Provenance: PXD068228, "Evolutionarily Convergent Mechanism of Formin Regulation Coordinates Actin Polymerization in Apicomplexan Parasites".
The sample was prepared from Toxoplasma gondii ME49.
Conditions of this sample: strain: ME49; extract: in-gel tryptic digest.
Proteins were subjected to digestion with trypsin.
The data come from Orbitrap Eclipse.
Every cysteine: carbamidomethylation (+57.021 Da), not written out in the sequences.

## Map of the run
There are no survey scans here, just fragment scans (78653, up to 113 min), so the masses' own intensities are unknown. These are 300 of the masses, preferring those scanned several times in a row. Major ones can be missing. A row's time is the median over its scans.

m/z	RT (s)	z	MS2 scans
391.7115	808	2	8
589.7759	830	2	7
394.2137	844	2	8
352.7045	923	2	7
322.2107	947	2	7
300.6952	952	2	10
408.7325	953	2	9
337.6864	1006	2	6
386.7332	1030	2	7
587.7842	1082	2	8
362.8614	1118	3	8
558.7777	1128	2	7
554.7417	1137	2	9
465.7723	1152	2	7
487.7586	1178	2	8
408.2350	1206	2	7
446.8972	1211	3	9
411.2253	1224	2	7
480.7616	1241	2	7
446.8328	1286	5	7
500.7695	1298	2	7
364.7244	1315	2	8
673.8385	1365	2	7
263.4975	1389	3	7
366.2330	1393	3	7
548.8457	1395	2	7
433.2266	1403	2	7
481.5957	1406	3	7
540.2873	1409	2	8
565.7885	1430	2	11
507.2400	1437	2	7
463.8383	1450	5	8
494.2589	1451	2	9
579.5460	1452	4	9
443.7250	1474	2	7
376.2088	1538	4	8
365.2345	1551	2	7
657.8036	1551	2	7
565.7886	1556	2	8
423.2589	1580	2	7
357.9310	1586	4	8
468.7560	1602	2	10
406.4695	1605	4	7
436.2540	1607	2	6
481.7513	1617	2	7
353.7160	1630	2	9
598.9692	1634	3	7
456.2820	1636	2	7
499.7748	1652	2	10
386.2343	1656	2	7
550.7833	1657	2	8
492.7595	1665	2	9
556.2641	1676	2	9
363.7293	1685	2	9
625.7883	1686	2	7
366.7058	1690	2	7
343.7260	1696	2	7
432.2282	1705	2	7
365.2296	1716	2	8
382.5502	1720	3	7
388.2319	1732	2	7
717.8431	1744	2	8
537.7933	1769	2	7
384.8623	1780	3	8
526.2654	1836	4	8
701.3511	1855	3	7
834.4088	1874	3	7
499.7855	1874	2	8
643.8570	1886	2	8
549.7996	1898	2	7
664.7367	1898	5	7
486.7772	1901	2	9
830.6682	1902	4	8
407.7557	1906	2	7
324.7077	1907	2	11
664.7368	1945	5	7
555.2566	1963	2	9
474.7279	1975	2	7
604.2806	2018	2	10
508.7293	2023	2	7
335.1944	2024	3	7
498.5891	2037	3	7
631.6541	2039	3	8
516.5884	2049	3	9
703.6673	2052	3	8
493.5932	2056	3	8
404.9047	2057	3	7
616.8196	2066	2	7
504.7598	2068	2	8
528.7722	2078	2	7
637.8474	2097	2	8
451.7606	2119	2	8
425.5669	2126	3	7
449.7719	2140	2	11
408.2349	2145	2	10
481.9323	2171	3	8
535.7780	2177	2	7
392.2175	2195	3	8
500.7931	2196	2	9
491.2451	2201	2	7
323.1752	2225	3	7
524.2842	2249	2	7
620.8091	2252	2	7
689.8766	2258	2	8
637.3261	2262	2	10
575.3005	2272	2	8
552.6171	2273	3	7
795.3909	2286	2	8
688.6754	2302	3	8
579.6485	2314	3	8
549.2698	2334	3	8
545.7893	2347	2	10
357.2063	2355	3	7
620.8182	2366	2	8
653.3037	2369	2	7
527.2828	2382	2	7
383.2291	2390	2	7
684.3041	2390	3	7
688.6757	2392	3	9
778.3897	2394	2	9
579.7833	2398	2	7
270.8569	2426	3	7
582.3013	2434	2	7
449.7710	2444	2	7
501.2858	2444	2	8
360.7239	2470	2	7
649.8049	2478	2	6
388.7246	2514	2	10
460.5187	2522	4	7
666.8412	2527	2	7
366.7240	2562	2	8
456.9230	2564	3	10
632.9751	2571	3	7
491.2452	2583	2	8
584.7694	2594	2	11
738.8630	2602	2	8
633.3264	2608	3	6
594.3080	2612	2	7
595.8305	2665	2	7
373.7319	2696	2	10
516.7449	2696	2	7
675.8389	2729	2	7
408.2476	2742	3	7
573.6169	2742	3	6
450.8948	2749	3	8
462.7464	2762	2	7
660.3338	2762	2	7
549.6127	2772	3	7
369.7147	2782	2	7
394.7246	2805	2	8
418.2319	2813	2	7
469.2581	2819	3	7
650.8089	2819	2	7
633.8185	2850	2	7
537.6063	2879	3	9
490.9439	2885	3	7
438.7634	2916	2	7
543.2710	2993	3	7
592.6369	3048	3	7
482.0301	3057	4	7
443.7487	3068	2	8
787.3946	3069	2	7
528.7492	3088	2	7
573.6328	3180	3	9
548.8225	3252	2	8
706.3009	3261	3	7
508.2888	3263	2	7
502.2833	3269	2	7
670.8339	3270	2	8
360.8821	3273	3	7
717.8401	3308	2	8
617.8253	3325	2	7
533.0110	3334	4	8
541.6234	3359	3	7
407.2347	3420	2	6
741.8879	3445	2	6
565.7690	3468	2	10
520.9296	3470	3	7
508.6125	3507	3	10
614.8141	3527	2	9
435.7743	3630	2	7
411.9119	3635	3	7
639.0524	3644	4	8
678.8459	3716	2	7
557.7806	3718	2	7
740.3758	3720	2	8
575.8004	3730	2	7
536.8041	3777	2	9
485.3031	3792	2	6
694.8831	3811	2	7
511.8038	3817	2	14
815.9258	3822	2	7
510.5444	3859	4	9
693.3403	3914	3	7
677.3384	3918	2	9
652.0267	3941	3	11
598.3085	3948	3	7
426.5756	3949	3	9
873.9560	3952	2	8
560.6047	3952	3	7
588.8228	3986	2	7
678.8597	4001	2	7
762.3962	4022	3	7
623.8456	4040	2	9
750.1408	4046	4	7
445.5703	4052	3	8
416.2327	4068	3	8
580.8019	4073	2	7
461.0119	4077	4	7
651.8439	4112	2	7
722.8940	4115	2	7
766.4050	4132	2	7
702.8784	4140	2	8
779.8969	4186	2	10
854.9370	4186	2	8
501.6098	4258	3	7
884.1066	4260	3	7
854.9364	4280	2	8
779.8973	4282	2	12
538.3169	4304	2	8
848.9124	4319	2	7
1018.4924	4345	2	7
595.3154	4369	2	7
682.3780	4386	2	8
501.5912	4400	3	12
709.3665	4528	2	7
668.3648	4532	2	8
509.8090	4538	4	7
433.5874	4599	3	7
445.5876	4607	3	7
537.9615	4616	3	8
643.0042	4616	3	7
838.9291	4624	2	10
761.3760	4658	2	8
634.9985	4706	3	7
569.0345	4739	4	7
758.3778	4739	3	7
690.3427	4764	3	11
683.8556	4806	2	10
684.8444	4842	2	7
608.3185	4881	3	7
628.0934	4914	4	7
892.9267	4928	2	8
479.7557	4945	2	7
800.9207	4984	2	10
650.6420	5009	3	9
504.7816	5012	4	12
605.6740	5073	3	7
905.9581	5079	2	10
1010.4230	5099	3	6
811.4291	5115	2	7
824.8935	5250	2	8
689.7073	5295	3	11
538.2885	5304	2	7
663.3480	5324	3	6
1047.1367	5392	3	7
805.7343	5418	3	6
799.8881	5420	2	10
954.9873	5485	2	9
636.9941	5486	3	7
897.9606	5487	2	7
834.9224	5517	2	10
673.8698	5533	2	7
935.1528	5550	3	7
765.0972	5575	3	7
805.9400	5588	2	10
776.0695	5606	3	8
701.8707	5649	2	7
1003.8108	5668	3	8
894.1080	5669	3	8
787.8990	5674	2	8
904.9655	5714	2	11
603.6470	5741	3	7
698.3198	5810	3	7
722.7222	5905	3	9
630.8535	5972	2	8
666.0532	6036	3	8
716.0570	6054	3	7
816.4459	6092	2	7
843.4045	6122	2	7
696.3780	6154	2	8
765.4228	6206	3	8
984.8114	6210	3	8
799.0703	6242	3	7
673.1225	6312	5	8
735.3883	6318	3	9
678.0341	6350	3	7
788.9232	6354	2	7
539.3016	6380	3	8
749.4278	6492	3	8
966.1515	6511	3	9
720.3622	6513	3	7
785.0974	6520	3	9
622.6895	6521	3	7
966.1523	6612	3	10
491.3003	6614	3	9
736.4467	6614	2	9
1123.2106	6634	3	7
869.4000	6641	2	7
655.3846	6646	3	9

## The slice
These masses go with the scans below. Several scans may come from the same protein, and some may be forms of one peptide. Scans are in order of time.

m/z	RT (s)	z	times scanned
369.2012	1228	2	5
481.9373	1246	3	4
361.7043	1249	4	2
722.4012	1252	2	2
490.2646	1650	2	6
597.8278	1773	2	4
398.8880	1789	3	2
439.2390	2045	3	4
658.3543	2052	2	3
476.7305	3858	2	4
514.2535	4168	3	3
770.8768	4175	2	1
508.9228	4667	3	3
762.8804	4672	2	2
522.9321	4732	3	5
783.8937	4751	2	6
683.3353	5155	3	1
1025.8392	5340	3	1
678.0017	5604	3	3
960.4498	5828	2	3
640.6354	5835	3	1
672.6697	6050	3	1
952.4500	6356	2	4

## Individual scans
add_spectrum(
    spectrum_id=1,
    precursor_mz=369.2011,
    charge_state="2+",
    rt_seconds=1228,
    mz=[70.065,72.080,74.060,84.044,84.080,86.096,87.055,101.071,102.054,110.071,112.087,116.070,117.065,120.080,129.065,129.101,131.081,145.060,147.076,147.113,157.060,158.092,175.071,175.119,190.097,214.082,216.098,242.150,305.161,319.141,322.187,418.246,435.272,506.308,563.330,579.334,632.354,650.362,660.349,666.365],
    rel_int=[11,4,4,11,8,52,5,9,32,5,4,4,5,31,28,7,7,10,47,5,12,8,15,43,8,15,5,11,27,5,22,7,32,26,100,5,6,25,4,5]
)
Identified fragments:
ion	m/z
y1	175.119
y2	322.187
y3	435.272
y4	506.308
y5	563.330
y6	650.362
b2	175.071
y1-NH3	158.092
y2-NH3	305.161
y3-NH3	418.246
y6-H2O	632.354
b2-H2O	157.060
b3-H2O	214.082
a2	147.076
int GA-CO	101.071
int SG-CO	117.065
int GA	129.065
int SG	145.060
int SGA	216.098
int GAL	242.150
imm(L/I)	86.096
imm(R-NH3)	112.087
imm(F)	120.080
Peptide call: SSGALFR
Estimated confidence: 99%

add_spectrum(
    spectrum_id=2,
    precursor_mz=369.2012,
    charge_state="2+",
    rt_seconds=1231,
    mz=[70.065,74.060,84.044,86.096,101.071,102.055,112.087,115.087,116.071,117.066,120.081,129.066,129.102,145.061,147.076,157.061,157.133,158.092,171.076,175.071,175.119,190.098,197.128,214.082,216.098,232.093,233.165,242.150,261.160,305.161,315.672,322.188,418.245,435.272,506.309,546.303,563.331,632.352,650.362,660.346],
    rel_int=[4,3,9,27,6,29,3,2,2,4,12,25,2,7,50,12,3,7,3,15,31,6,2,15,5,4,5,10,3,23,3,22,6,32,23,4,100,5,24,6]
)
Same precursor as scan 1 and at about the same time. Shared peaks include scan 1's b2, y1, y2, y3, y4, y5 and y6.
Identified fragments:
ion	m/z
y1	175.119
y2	322.188
y3	435.272
y4	506.309
y5	563.331
y6	650.362
b2	175.071
b3	232.093
y1-NH3	158.092
y2-NH3	305.161
y3-NH3	418.245
y5-NH3	546.303
y6-H2O	632.352
b2-H2O	157.061
b3-H2O	214.082
a2	147.076
int GA-CO	101.071
int SG-CO	117.066
int GA	129.066
int SG	145.061
int SGA	216.098
int LF-CO	233.165
int GAL	242.150
int LF	261.160
imm(L/I)	86.096
imm(R-NH3)	112.087
imm(F)	120.081
Peptide call: SSGALFR
Estimated confidence: 99%

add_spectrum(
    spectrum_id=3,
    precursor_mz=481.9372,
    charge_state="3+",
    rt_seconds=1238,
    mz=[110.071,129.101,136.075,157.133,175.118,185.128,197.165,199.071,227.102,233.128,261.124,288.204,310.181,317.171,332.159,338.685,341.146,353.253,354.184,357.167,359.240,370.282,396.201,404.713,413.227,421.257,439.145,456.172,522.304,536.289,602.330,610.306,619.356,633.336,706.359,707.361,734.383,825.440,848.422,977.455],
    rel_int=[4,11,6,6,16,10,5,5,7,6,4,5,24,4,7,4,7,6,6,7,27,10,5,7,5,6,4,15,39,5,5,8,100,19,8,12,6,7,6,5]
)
Identified fragments:
ion	m/z
y1	175.118
y2	288.204
y3	359.240
y4	522.304
y5	619.356
y5++	310.181
y6	734.383
y7	848.422
b2++	129.101
b3	370.282
b7	825.440
b7++	413.227
y5-NH3	602.330
b3-NH3	353.253
b7-NH3++	404.713
int AL-CO	157.133
int AL	185.128
int PE	227.102
int PY-CO	233.128
int PY	261.124
int PYA	332.159
int PEN	341.146
int PEND	456.172
imm(Y)	136.075
Peptide call: KKIPENDPYALR
Estimated confidence: 99%

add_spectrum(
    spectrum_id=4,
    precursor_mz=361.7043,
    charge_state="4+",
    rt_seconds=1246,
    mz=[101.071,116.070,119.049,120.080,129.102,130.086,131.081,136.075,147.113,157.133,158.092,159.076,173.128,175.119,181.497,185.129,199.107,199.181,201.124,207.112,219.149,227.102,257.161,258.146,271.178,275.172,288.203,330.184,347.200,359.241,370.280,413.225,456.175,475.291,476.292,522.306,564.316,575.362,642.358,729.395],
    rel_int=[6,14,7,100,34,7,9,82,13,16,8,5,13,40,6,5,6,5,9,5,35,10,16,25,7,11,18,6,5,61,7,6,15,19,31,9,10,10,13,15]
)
Same neutral mass as scan 3, at another charge and at about the same time. Shared peaks include that scan's b2++, b3, b7++, y1, y2, y3 and y4.
Identified fragments:
ion	m/z
y1	175.119
y2	288.203
y3	359.241
y4	522.306
b2++	129.102
b3	370.280
b7++	413.225
y1-NH3	158.092
y2-NH3	271.178
b6-NH3++	347.200
int PEND	456.175
imm(Y)	136.075
Peptide call: KKIPENDPYALR
Estimated confidence: 99%

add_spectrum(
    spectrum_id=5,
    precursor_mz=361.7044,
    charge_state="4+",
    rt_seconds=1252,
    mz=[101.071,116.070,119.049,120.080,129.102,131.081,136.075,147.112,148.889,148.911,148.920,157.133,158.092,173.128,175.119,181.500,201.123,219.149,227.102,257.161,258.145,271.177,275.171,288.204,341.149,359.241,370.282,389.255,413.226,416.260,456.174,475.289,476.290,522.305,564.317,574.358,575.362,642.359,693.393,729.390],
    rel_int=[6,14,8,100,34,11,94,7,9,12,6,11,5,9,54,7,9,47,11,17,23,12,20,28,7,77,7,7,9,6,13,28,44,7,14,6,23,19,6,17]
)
The same precursor as scan 4 and at about the same time. Shared peaks include that scan's b2++, b3, b7++, y1, y2, y3 and y4.
Identified fragments:
ion	m/z
y1	175.119
y2	288.204
y3	359.241
y4	522.305
b2++	129.102
b3	370.282
b7++	413.226
y1-NH3	158.092
y2-NH3	271.177
b6-NH3	693.393
int PEND	456.174
imm(Y)	136.075
Peptide call: KKIPENDPYALR
Estimated confidence: 99%

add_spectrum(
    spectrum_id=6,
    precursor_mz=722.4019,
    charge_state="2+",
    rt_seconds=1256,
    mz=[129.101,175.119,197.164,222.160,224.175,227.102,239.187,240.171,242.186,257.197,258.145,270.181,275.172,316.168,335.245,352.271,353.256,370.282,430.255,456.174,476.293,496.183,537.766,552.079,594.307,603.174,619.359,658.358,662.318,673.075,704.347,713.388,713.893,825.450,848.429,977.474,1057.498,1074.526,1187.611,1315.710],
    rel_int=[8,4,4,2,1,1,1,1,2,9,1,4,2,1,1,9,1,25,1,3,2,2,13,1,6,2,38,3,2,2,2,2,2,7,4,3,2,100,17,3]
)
The same neutral mass as scan 3, at another charge and at about the same time. The peaks in common include scan 3's b3, b7, y1, y5 and y7.
Identified fragments:
ion	m/z
y1	175.119
y5	619.359
y7	848.429
y8	977.474
y9	1074.526
y9++	537.766
y10	1187.611
y10++	594.307
y11	1315.710
y11++	658.358
b2	257.197
b3	370.282
b7	825.450
y9-NH3	1057.498
b2-H2O	239.187
b2-NH3	240.171
b3-H2O	352.271
b3-NH3	353.256
parent-NH3++	713.893
int PE	227.102
int KI	242.186
int PEND	456.174
Peptide call: KKIPENDPYALR
Estimated confidence: 99%

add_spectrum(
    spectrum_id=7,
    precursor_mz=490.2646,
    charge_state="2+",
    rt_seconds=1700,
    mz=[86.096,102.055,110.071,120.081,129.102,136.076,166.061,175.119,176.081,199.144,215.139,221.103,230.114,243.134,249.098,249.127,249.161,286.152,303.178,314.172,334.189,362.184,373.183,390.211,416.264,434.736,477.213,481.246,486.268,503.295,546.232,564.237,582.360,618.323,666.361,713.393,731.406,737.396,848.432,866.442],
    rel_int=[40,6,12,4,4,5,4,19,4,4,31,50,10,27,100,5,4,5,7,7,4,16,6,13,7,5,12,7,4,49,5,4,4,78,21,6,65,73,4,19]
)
Identified fragments:
ion	m/z
y1	175.119
y2	303.178
y3	390.211
y4	503.295
y5	666.361
y6	737.396
y7	866.442
b2	243.134
b3	314.172
y2-NH3	286.152
y3-NH3	373.183
y4-NH3	486.268
y7-H2O	848.432
a2	215.139
imm(L/I)	86.096
imm(E)	102.055
imm(Y)	136.076
Peptide call: LEAYISQR
Estimated confidence: 99%

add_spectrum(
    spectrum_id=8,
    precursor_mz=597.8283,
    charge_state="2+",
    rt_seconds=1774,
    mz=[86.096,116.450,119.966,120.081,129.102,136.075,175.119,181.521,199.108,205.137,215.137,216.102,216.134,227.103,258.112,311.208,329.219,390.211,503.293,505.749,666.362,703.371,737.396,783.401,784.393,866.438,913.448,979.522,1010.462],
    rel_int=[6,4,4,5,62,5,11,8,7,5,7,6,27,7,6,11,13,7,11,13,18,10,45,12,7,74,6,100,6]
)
Relative to scan 7, the neutral mass is about 215.13 Da heavier. Shared peaks include scan 7's y1, y3, y4, y5, y6 and y7.
Identified fragments:
ion	m/z
y1	175.119
y3	390.211
y4	503.293
y5	666.362
y6	737.396
y7	866.438
y8	979.522
b2	216.134
b3	329.219
b2-NH3	199.108
b3-H2O	311.208
imm(L/I)	86.096
imm(Y)	136.075
Peptide call: SKLEAYISQR
Estimated confidence: 99%

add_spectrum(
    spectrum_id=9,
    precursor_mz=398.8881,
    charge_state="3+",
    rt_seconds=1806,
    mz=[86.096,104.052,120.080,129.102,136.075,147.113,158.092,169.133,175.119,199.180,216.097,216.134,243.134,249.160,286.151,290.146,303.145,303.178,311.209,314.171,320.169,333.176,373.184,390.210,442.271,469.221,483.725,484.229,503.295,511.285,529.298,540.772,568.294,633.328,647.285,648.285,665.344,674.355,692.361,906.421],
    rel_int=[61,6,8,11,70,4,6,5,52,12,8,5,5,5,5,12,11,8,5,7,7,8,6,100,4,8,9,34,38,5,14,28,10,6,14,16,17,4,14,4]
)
The same neutral mass as scan 8, in a different charge state. The peaks in common include that scan's b2, y1, y3 and y4.
Identified fragments:
ion	m/z
y1	175.119
y2	303.178
y3	390.210
y4	503.295
b2	216.134
b5	529.298
b6	692.361
y1-NH3	158.092
y2-NH3	286.151
y3-NH3	373.184
b3-H2O	311.209
b5-H2O	511.285
b6-H2O	674.355
int SQ	216.097
int LE	243.134
int LEA	314.171
imm(L/I)	86.096
imm(Y)	136.075
Peptide call: SKLEAYISQR
Estimated confidence: 99%

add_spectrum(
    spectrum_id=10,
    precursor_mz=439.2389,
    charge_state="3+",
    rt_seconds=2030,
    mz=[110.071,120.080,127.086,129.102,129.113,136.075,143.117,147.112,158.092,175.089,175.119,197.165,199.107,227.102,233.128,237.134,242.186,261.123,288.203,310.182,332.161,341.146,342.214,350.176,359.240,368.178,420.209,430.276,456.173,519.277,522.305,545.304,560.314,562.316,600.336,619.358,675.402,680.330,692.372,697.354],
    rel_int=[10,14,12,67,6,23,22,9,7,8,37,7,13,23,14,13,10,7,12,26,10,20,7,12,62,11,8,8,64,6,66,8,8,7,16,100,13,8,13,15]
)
Compared with scan 4, the neutral mass is about 128.09 Da lighter. Recurring here: scan 4's y1, y2, y3 and y4. Moved by the same mass: scan 4's b3 to 242.186 (b2 here).
Identified fragments:
ion	m/z
y1	175.119
y2	288.203
y3	359.240
y4	522.305
y5	619.358
y5++	310.182
b2	242.186
b6	697.354
y1-NH3	158.092
y3-NH3	342.214
b6-NH3	680.330
int PE-CO	199.107
int PE	227.102
int PY-CO	233.128
int PY	261.123
int PYA	332.161
int PEN	341.146
int PEND	456.173
imm(R)	129.113
imm(Y)	136.075
Peptide call: KIPENDPYALR
Estimated confidence: 99%

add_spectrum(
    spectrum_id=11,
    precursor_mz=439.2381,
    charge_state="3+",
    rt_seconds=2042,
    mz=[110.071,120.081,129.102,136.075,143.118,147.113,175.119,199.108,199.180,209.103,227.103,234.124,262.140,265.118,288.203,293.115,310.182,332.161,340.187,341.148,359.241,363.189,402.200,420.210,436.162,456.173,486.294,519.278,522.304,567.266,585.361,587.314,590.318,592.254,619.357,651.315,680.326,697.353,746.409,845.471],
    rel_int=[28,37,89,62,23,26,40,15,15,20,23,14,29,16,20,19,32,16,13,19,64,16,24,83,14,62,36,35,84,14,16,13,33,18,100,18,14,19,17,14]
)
The same precursor as scan 10 and at about the same time. Recurring here: that scan's b6, y1, y2, y3, y4, y5 and y5++.
Identified fragments:
ion	m/z
y1	175.119
y2	288.203
y3	359.241
y4	522.304
y5	619.357
y5++	310.182
b6	697.353
b6-NH3	680.326
int PYA	332.161
int IPE	340.187
int PEN	341.148
int PEND	456.173
imm(Y)	136.075
Peptide call: KIPENDPYALR
Estimated confidence: 99%

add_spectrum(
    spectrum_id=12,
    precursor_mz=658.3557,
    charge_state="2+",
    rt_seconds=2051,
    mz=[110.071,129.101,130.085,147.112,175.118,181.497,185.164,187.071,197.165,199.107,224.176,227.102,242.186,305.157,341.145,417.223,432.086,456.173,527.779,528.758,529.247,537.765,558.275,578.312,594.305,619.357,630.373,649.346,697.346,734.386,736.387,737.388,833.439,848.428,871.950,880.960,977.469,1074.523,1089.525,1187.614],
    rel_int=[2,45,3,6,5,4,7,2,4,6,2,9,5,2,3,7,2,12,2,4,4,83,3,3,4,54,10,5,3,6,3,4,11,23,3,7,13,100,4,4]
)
Same neutral mass as scan 10, in a different charge state and at about the same time. The peaks in common include scan 10's b2, b6, y1 and y5.
Identified fragments:
ion	m/z
y1	175.118
y5	619.357
y6	734.386
y7	848.428
y8	977.469
y9	1074.523
y9++	537.765
y10	1187.614
y10++	594.305
b2	242.186
b6	697.346
y9-H2O++	528.758
y9-NH3++	529.247
b2-H2O	224.176
parent-H2O++	649.346
int PE-CO	199.107
int PE	227.102
int PEN	341.145
int PEND	456.173
Peptide call: KIPENDPYALR
Estimated confidence: 99%

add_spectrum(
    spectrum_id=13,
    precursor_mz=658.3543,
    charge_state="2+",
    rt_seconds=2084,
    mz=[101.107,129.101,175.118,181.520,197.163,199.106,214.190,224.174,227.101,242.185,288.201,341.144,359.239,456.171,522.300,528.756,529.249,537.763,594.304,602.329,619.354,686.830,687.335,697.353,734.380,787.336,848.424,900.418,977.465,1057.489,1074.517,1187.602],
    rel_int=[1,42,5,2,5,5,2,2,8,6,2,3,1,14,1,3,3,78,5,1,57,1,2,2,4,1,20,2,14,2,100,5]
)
Same neutral mass as scan 10, in a different charge state. Recurring here: scan 10's b2, b6, y1, y2, y3, y4 and y5.
Identified fragments:
ion	m/z
y1	175.118
y2	288.201
y3	359.239
y4	522.300
y5	619.354
y6	734.380
y7	848.424
y8	977.465
y9	1074.517
y9++	537.763
y10	1187.602
y10++	594.304
b2	242.185
b6	697.353
y5-NH3	602.329
y9-NH3	1057.489
y9-H2O++	528.756
y9-NH3++	529.249
b2-H2O	224.174
a1	101.107
a2	214.190
int PE-CO	199.106
int PE	227.101
int PEN	341.144
int PEND	456.171
Peptide call: KIPENDPYALR
Estimated confidence: 99%

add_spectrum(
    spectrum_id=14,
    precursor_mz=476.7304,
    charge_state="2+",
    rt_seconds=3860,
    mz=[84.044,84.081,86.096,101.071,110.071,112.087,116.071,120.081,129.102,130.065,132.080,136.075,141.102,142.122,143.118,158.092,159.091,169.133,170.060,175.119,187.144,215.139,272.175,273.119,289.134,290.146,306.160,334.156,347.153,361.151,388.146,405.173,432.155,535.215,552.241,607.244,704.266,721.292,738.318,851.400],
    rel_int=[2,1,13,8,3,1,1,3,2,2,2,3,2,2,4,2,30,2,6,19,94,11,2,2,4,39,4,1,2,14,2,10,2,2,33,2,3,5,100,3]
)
Identified fragments:
ion	m/z
y1	175.119
y2	290.146
y3	405.173
y4	552.241
y5	738.318
y6	851.400
b2	215.139
y1-NH3	158.092
y2-NH3	273.119
y3-NH3	388.146
y4-NH3	535.215
y5-NH3	721.292
y5-NH3++	361.151
a2	187.144
int WF-CO	306.160
int WF	334.156
imm(L/I)	86.096
imm(R-NH3)	112.087
imm(F)	120.081
imm(W)	159.091
Peptide call: TLWFDDR
Estimated confidence: 99%

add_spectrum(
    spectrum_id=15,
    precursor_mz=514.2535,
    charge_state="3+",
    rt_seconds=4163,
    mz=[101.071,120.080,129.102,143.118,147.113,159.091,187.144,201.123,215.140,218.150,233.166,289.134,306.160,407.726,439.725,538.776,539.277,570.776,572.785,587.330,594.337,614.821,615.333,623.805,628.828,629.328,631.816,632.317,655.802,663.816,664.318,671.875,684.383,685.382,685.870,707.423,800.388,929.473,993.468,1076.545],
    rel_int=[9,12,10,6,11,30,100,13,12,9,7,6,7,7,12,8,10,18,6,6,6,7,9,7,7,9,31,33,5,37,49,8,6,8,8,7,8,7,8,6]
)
Identified fragments:
ion	m/z
y1	147.113
y2	218.150
y7++	439.725
y8	993.468
y9++	570.776
y10++	663.816
b2	215.140
y1-H2O	129.102
y2-NH3	201.123
y7-CH4SO++	407.726
y8-CH4SO	929.473
y9-CH4SO	1076.545
y9-CH4SO++	538.776
y10-CH4SO++	631.816
a2	187.144
imm(F)	120.080
imm(W)	159.091
y9-CH4SO++ M+1	539.277
y10-CH4SO++ M+1	632.317
y10++ M+1	664.318
Peptide call: TLWFDDRELM[+15.9949]AK
Estimated confidence: 99%

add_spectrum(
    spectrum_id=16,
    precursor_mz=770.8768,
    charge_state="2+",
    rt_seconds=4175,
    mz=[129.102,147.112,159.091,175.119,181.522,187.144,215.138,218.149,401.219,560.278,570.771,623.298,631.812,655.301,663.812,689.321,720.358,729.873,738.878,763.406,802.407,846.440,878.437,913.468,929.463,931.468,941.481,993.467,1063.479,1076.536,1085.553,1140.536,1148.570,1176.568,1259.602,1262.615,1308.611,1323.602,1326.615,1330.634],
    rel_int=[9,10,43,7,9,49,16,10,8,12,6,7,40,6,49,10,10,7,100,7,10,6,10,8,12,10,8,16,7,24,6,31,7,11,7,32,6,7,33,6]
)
The same neutral mass as scan 15, at another charge and at about the same time. Recurring here: scan 15's b2, y1, y2, y8, y9++ and y10++.
Identified fragments:
ion	m/z
y1	147.112
y2	218.149
y6	763.406
y7	878.437
y8	993.467
y9	1140.536
y9++	570.771
y10	1326.615
y10++	663.812
y11++	720.358
b2	215.138
b3	401.219
b8	1063.479
b9	1176.568
b10	1323.602
y1-H2O	129.102
y8-CH4SO	929.463
y9-CH4SO	1076.536
y10-CH4SO	1262.615
y10-H2O	1308.611
y10-CH4SO++	631.812
y10-NH3++	655.301
b10-CH4SO	1259.602
b11-CH4SO	1330.634
a2	187.144
a9	1148.570
parent-CH4SO++	738.878
imm(W)	159.091
Peptide call: TLWFDDRELM[+15.9949]AK
Estimated confidence: 99%

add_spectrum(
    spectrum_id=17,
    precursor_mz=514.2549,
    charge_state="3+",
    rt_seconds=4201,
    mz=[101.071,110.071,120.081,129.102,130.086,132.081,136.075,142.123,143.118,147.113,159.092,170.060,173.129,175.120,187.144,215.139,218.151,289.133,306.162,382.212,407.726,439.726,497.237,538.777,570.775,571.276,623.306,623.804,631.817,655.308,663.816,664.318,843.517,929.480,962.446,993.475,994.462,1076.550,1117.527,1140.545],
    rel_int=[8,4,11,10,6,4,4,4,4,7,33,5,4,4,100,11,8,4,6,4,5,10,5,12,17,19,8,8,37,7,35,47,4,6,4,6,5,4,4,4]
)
Same neutral mass as scan 16, at another charge and at about the same time. Shared peaks include that scan's b2, y1, y2, y8, y9, y9++ and y10++.
Identified fragments:
ion	m/z
y1	147.113
y2	218.151
y6++	382.212
y7++	439.726
y8	993.475
y8++	497.237
y9	1140.545
y9++	570.775
y10++	663.816
b2	215.139
y1-H2O	129.102
y1-NH3	130.086
y7-CH4SO++	407.726
y9-CH4SO++	538.777
y10-CH4SO++	631.817
y10-NH3++	655.308
a2	187.144
imm(F)	120.081
imm(W)	159.092
y9++ M+1	571.276
y10++ M+1	664.318
Peptide call: TLWFDDRELM[+15.9949]AK
Estimated confidence: 99%

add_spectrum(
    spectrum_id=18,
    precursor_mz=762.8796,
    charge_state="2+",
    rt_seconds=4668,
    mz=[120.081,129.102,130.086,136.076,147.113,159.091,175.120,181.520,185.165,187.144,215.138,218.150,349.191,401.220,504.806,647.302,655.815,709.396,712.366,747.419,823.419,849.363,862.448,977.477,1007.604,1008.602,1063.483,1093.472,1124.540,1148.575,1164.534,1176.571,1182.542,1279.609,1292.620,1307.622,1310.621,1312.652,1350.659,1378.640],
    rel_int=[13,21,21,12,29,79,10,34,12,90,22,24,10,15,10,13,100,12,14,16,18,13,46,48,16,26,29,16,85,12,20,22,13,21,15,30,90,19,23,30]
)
Against scan 15, the neutral mass is about 15.99 Da lighter. Shared peaks include scan 15's b2, y1 and y2. Moved by the same mass, divided by the ion's charge: that scan's y8 to 977.477, y10++ to 655.815.
Identified fragments:
ion	m/z
y1	147.113
y2	218.150
y3	349.191
y6	747.419
y7	862.448
y8	977.477
y9	1124.540
y10	1310.621
y10++	655.815
b2	215.138
b3	401.220
b8	1063.483
b9	1176.571
b10	1307.622
b11	1378.640
y1-H2O	129.102
y1-NH3	130.086
y10-H2O	1292.620
y10-NH3++	647.302
a2	187.144
a9	1148.575
a10	1279.609
a11	1350.659
imm(F)	120.081
imm(W)	159.091
Peptide call: TLWFDDRELMAK
Estimated confidence: 99%

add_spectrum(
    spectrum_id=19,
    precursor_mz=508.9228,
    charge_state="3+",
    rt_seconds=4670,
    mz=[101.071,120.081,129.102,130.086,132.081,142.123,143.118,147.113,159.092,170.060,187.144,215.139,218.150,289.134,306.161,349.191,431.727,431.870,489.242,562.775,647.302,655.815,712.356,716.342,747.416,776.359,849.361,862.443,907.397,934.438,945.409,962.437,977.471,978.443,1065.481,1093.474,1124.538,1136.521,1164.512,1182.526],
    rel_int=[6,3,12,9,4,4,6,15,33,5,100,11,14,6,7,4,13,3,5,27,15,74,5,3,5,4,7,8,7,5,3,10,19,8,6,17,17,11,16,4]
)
The same neutral mass as scan 18, in a different charge state and at about the same time. The peaks in common include scan 18's y1, y2, y3, y6, y7, y8, y9 and y10++.
Identified fragments:
ion	m/z
y1	147.113
y2	218.150
y3	349.191
y6	747.416
y7	862.443
y7++	431.727
y8	977.471
y8++	489.242
y9	1124.538
y9++	562.775
y10++	655.815
y11++	712.356
b2	215.139
b7	934.438
y1-H2O	129.102
y1-NH3	130.086
y10-NH3++	647.302
a2	187.144
imm(F)	120.081
imm(W)	159.092
Peptide call: TLWFDDRELMAK
Estimated confidence: 99%

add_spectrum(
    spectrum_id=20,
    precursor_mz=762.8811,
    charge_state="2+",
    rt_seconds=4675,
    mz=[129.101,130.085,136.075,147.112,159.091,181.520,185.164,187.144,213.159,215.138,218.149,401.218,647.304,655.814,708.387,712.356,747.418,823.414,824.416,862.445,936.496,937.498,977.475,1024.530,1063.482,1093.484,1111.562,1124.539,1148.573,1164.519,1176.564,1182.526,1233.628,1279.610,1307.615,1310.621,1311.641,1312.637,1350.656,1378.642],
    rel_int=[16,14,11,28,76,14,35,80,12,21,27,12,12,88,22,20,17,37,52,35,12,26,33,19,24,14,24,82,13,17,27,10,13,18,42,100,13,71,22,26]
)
The same neutral mass as scan 19, at another charge and at about the same time. Recurring here: scan 19's y1, y2, y6, y7, y8, y9, y10++ and y11++.
Identified fragments:
ion	m/z
y1	147.112
y2	218.149
y6	747.418
y7	862.445
y8	977.475
y9	1124.539
y10	1310.621
y10++	655.814
y11++	712.356
b2	215.138
b3	401.218
b8	1063.482
b9	1176.564
b10	1307.615
b11	1378.642
y1-H2O	129.101
y1-NH3	130.085
y10-NH3++	647.304
a2	187.144
a9	1148.573
a10	1279.610
a11	1350.656
imm(W)	159.091
Peptide call: TLWFDDRELMAK
Estimated confidence: 99%

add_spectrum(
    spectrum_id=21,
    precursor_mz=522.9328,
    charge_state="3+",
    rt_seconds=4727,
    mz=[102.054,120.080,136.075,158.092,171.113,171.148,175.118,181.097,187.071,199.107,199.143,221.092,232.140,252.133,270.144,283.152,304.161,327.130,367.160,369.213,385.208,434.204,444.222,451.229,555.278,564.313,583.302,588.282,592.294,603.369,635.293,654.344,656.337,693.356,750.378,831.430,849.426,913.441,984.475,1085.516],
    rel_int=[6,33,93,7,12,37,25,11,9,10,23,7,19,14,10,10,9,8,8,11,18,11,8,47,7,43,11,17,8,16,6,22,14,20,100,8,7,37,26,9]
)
Identified fragments:
ion	m/z
y1	175.118
y2	304.161
y3	451.229
y4	564.313
y5	693.356
y6	750.378
y7	913.441
y8	984.475
y9	1085.516
b2	199.143
b4	385.208
b6	583.302
b7	654.344
y1-NH3	158.092
y3-NH3	434.204
a2	171.148
int VA	171.113
int PT-H2O	181.097
int AD	187.071
int PT	199.107
int YG	221.092
int PTA-H2O	252.133
int PTA	270.144
imm(E)	102.054
imm(F)	120.080
imm(Y)	136.075
Peptide call: VVADPTAYGEIFER
Estimated confidence: 99%

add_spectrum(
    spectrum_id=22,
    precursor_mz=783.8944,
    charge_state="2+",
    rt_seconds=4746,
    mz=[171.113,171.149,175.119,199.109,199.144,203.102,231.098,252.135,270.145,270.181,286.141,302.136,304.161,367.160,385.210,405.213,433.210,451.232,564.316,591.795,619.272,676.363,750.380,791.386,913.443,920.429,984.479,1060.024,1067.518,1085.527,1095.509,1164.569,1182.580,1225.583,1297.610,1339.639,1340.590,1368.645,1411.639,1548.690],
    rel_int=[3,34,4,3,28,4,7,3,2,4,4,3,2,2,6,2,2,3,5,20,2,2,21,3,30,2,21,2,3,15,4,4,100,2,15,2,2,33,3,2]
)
Same neutral mass as scan 21, in a different charge state and at about the same time. Shared peaks include scan 21's y1, y2, y3, y4, y6, y7, y8 and y9.
Identified fragments:
ion	m/z
y1	175.119
y2	304.161
y3	451.232
y4	564.316
y6	750.380
y7	913.443
y8	984.479
y9	1085.527
y10	1182.580
y10++	591.795
y11	1297.610
y12	1368.645
b2	199.144
b3	270.181
b4	385.210
y9-H2O	1067.518
y10-H2O	1164.569
a2	171.149
int VA	171.113
int PT	199.109
int PTA-H2O	252.135
int PTA	270.145
int VAD	286.141
int PTAY	433.210
int PTAYGE	619.272
Peptide call: VVADPTAYGEIFER
Estimated confidence: 99%
Likely also present: TEALTTLAHADSAFEDSTLAER/3 at m/z 783.71, with b2 231.098, b3 302.136, y6 676.363, y7 791.386, y8 920.429, y12 1340.590, y13 1411.639, y14 1548.690

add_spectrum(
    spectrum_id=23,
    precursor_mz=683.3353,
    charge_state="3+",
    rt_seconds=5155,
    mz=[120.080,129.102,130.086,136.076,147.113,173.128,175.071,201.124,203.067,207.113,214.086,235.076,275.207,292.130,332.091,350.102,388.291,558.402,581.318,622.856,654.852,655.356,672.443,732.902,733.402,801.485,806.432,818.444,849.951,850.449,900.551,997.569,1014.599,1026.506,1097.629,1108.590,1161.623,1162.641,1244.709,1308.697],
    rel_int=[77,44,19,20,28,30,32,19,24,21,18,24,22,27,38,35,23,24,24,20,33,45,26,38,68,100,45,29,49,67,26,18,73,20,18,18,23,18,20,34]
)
Identified fragments:
ion	m/z
y1	147.113
y2	275.207
y3	388.291
y5	558.402
y6	672.443
y7	801.485
y8	900.551
y9	1014.599
y10	1161.623
y10++	581.318
y11	1308.697
y11++	654.852
y13++	732.902
y14++	806.432
y15++	849.951
b2	203.067
b3	350.102
y1-H2O	129.102
y1-NH3	130.086
y9-NH3	997.569
y10-CH4SO	1097.629
y11-CH4SO	1244.709
y11-CH4SO++	622.856
b3-H2O	332.091
a2	175.071
int SM[+15.9949]	235.076
int SFG	292.130
imm(F)	120.080
y11++ M+1	655.356
y15++ M+1	850.449
Peptide call: DSM[+15.9949]SFGVFM[+15.9949]NVENGLLKK
Estimated confidence: 99%

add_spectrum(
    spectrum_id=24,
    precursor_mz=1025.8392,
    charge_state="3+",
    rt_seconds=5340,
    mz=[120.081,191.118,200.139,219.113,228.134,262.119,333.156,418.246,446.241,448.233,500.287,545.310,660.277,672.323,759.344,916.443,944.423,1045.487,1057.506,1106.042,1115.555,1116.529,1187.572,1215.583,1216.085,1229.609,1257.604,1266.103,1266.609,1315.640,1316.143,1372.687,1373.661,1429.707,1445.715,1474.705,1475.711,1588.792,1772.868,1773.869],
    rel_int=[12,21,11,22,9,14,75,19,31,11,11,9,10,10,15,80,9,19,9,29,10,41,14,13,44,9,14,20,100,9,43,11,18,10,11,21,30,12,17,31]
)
Identified fragments:
ion	m/z
y3	448.233
y5	672.323
y7	916.443
y8	1045.487
y9	1116.529
y10	1229.609
y12	1373.661
y13	1474.705
y16	1772.868
y23++	1215.583
y24++	1266.103
y25++	1315.640
b2	219.113
b3	333.156
b4	446.241
b5	545.310
y24-NH3++	1257.604
a2	191.118
a4	418.246
int NL-CO	200.139
int NL	228.134
int FN	262.119
imm(F)	120.081
y13 M+1	1475.711
y16 M+1	1773.869
Peptide call: AFNLVTGYGSGHVGQITGSIAEPFSHSWR
Estimated confidence: 99%

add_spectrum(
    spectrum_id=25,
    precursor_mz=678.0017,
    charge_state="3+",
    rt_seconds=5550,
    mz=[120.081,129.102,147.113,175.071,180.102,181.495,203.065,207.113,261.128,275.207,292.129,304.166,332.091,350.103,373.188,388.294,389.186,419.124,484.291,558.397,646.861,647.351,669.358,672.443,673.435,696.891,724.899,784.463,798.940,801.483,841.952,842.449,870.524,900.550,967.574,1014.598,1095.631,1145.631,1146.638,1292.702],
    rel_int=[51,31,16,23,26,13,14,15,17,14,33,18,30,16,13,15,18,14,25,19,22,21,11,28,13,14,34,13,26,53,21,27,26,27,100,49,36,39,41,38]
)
Compared with scan 23, the neutral mass is about 16.00 Da lighter. Shared peaks include that scan's y1, y2, y3, y5, y6, y7, y8 and y9. Shifted by that mass, divided by the ion's charge: scan 23's y10 to 1145.631, y11 to 1292.702, y11++ to 646.861, y13++ to 724.899, y15++ to 841.952.
Identified fragments:
ion	m/z
y1	147.113
y2	275.207
y3	388.294
y5	558.397
y6	672.443
y7	801.483
y8	900.550
y9	1014.598
y10	1145.631
y11	1292.702
y11++	646.861
y13++	724.899
y15++	841.952
b2	203.065
b3	350.103
y1-H2O	129.102
y7-NH3	784.463
b3-H2O	332.091
b4-H2O	419.124
a2	175.071
int SFG	292.129
int FGV	304.166
imm(F)	120.081
y15++ M+1	842.449
y10 M+1	1146.638
Peptide call: DSM[+15.9949]SFGVFMNVENGLLKK
Estimated confidence: 99%
Likely also present: LM[+15.9949]QPPWLSVLR/2 at m/z 678.38, with b2 261.128, b3 389.186, y7 870.524, y8 967.574, y9 1095.631

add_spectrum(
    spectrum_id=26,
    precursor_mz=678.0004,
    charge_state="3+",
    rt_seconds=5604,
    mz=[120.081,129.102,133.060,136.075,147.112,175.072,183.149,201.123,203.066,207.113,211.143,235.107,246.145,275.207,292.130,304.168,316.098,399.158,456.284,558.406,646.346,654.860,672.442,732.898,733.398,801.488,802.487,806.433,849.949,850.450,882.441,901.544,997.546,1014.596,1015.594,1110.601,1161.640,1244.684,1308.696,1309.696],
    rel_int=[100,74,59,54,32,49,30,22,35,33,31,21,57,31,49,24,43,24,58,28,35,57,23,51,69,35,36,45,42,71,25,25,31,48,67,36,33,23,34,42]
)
The same precursor as scan 25. A modification may sit on another residue here, which would move the fragments between the two sites. The peaks in common include scan 25's b2, y1, y2, y5, y6, y7 and y9.
Identified fragments:
ion	m/z
y1	147.112
y2	275.207
y5	558.406
y6	672.442
y7	801.488
y9	1014.596
y10	1161.640
y11	1308.696
y11++	654.860
y13++	732.898
y14++	806.433
y15++	849.949
b2	203.066
y1-H2O	129.102
y11-NH3++	646.346
b3-H2O	316.098
a2	175.072
int SF-CO	207.113
int SF	235.107
int SFG	292.130
int FGV	304.168
imm(F)	120.081
y13++ M+1	733.398
y7 M+1	802.487
y15++ M+1	850.450
y11 M+1	1309.696
Peptide call: DSMSFGVFM[+15.9949]NVENGLLKK
Estimated confidence: 99%

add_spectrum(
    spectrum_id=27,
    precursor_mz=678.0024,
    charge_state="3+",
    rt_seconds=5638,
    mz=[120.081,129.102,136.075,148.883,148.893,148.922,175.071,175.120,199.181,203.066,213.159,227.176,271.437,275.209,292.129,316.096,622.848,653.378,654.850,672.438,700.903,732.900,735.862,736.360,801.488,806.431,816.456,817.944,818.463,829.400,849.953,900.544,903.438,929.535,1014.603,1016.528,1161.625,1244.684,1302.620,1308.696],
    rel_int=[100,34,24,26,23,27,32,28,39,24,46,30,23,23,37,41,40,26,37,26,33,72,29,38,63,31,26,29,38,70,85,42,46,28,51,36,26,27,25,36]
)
The same precursor as scan 25. A modification may sit on another residue here, which would move the fragments between the two sites. Recurring here: scan 25's b2, y2, y6, y7, y8 and y9.
Identified fragments:
ion	m/z
y2	275.209
y6	672.438
y7	801.488
y8	900.544
y9	1014.603
y10	1161.625
y11	1308.696
y11++	654.850
y13++	732.900
y14++	806.431
y15++	849.953
b2	203.066
y1-H2O	129.102
y13-CH4SO++	700.903
y15-CH4SO++	817.944
b3-H2O	316.096
a2	175.071
int LL-CO	199.181
int LL	227.176
int SFG	292.129
imm(F)	120.081
Peptide call: DSMSFGVFM[+15.9949]NVENGLLKK
Estimated confidence: 99%

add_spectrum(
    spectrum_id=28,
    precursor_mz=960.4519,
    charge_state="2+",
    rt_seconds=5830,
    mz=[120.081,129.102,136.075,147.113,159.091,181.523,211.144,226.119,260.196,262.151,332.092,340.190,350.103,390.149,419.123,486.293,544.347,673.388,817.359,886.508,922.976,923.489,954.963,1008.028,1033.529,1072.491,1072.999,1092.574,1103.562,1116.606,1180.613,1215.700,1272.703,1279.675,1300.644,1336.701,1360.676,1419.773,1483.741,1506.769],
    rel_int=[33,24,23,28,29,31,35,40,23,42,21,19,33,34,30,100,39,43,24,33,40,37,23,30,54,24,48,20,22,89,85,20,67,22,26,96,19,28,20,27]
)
Compared with scan 25, this peptide measures about 112.09 Da lighter. Recurring here: that scan's b3 and y1. Shifted by that mass: scan 25's y10 to 1033.529 (y9 here), y11 to 1180.613 (y10 here).
Identified fragments:
ion	m/z
y1	147.113
y2	260.196
y5	544.347
y6	673.388
y8	886.508
y9	1033.529
y10	1180.613
y11	1279.675
y12	1336.701
y13	1483.741
b3	350.103
y1-H2O	129.102
y10-CH4SO	1116.606
y12-CH4SO	1272.703
y13-CH4SO	1419.773
b3-H2O	332.092
b4-H2O	419.123
imm(F)	120.081
Peptide call: DSM[+15.9949]SFGVFM[+15.9949]NVENGLLK
Estimated confidence: 99%

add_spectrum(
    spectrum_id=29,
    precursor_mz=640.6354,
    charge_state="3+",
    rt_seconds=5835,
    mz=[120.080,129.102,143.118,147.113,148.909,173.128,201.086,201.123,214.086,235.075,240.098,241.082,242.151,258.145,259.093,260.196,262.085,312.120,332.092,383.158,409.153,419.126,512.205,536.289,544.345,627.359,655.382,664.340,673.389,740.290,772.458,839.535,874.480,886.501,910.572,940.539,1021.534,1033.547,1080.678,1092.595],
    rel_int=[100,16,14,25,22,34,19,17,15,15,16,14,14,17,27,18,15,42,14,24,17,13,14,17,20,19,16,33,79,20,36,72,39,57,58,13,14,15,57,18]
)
The same neutral mass as scan 28, in a different charge state and at about the same time. Shared peaks include that scan's y1, y2, y5, y6, y8 and y9.
Identified fragments:
ion	m/z
y1	147.113
y2	260.196
y5	544.345
y6	673.389
y7	772.458
y8	886.501
y9	1033.547
b7	740.290
y1-H2O	129.102
y6-H2O	655.382
b3-H2O	332.092
b4-H2O	419.126
int FM[+15.9949]N	409.153
imm(F)	120.080
Peptide call: DSM[+15.9949]SFGVFM[+15.9949]NVENGLLK
Estimated confidence: 99%

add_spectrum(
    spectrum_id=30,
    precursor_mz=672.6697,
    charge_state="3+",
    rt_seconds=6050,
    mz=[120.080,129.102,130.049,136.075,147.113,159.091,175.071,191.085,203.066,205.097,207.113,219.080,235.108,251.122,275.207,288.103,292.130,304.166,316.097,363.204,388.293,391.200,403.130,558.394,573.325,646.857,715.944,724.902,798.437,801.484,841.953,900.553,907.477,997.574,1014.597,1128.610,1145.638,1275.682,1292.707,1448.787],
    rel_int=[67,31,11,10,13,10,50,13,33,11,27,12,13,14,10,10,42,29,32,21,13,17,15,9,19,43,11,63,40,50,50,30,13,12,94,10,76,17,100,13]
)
Against scan 26, this peptide measures about 15.99 Da lighter. Shared peaks include scan 26's b2, y1, y2, y5, y7 and y9. Shifted by that mass, divided by the ion's charge: that scan's y10 to 1145.638, y11 to 1292.707, y11++ to 646.857, y13++ to 724.902, y14++ to 798.437.
Identified fragments:
ion	m/z
y1	147.113
y2	275.207
y3	388.293
y5	558.394
y7	801.484
y8	900.553
y9	1014.597
y10	1145.638
y10++	573.325
y11	1292.707
y11++	646.857
y13	1448.787
y13++	724.902
y14++	798.437
y15++	841.953
y16++	907.477
b2	203.066
y1-H2O	129.102
y9-NH3	997.574
y10-NH3	1128.610
y11-NH3	1275.682
b3-H2O	316.097
b4-H2O	403.130
a2	175.071
int SM-CO	191.085
int FG	205.097
int SF-CO	207.113
int SM	219.080
int SF	235.108
int SFG	292.130
int FGV	304.166
int SFGV	391.200
imm(F)	120.080
Peptide call: DSMSFGVFMNVENGLLKK
Estimated confidence: 99%

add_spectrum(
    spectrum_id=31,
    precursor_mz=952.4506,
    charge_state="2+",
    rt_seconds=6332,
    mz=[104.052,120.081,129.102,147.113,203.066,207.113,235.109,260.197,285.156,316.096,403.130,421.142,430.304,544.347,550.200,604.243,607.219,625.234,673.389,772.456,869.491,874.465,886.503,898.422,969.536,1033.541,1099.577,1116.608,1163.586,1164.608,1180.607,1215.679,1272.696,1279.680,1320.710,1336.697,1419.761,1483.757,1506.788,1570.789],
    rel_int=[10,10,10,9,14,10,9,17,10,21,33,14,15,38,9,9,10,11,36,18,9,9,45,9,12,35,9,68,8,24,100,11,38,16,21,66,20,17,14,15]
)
Relative to scan 29, this peptide measures about 16.00 Da lighter. Recurring here: scan 29's y1, y2, y5, y6, y7, y8 and y9.
Identified fragments:
ion	m/z
y1	147.113
y2	260.197
y4	430.304
y5	544.347
y6	673.389
y7	772.456
y8	886.503
y9	1033.541
y10	1180.607
y11	1279.680
y12	1336.697
y13	1483.757
y14	1570.789
b2	203.066
b4	421.142
b6	625.234
y1-H2O	129.102
y9-CH4SO	969.536
y10-CH4SO	1116.608
y10-NH3	1163.586
y11-CH4SO	1215.679
y12-CH4SO	1272.696
y13-CH4SO	1419.761
b3-H2O	316.096
b4-H2O	403.130
b5-H2O	550.200
b6-H2O	607.219
int SF-CO	207.113
int SF	235.109
int NGL	285.156
imm(M)	104.052
imm(F)	120.081
Peptide call: DSMSFGVFM[+15.9949]NVENGLLK
Estimated confidence: 99%

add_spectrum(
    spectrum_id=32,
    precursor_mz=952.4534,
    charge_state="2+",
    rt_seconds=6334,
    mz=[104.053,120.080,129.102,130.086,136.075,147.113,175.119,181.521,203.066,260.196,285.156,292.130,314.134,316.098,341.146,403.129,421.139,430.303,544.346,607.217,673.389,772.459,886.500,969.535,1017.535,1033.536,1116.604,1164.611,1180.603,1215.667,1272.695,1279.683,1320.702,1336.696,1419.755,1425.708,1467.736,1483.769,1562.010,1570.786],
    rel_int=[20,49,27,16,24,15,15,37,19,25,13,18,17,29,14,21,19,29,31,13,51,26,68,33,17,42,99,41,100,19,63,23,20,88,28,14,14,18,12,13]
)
The same precursor as scan 31 and at about the same time. The peaks in common include scan 31's y7, y8, y9, y10, y11, y12, y13 and y14.
Identified fragments:
ion	m/z
y1	147.113
y2	260.196
y4	430.303
y5	544.346
y6	673.389
y7	772.459
y8	886.500
y9	1033.536
y10	1180.603
y11	1279.683
y12	1336.696
y13	1483.769
y14	1570.786
b2	203.066
b4	421.139
y1-H2O	129.102
y1-NH3	130.086
y9-CH4SO	969.535
y10-CH4SO	1116.604
y11-CH4SO	1215.667
y12-CH4SO	1272.695
b3-H2O	316.098
b4-H2O	403.129
b6-H2O	607.217
int NGL	285.156
int SFG	292.130
imm(M)	104.053
imm(F)	120.080
Peptide call: DSMSFGVFM[+15.9949]NVENGLLK
Estimated confidence: 99%

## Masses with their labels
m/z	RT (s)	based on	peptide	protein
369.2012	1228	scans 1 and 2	SSGALFR	RON2
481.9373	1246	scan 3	KKIPENDPYALR	RON2
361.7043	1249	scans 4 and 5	KKIPENDPYALR	RON2
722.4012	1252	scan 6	KKIPENDPYALR	RON2
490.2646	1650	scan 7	LEAYISQR	RON2
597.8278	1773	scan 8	SKLEAYISQR	RON2
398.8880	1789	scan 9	SKLEAYISQR	RON2
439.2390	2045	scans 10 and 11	KIPENDPYALR	RON2
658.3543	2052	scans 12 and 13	KIPENDPYALR	RON2
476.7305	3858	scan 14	TLWFDDR	RON2
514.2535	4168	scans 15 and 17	TLWFDDRELM[+15.9949]AK	RON2
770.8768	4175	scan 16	TLWFDDRELM[+15.9949]AK	RON2
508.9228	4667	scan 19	TLWFDDRELMAK	RON2
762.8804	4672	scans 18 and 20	TLWFDDRELMAK	RON2
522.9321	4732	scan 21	VVADPTAYGEIFER	RON2
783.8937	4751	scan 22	VVADPTAYGEIFER	RON2
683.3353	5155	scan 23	DSM[+15.9949]SFGVFM[+15.9949]NVENGLLKK	RON2
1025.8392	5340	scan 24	AFNLVTGYGSGHVGQITGSIAEPFSHSWR	RON2
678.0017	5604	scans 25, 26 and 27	DSMSFGVFM[+15.9949]NVENGLLKK	RON2
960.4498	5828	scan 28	DSM[+15.9949]SFGVFM[+15.9949]NVENGLLK	RON2
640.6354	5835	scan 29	DSM[+15.9949]SFGVFM[+15.9949]NVENGLLK	RON2
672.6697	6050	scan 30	DSMSFGVFMNVENGLLKK	RON2
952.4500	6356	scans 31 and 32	DSMSFGVFM[+15.9949]NVENGLLK	RON2

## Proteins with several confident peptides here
- Scans 1, 2, 3, 4, 5, 6, 7, 8, 9, 10, 11, 12, 13, 14, 15, 16, 17, 18, 19, 20, 21, 22, 23, 24, 25, 26, 27, 28, 29, 30, 31 and 32: 11 peptides of Rhoptry neck protein 2 (RON2, B6KV60). These scans cover residues 571-599, 605-637, 645-662, 666-675 and 692-703 of its 1479 residues.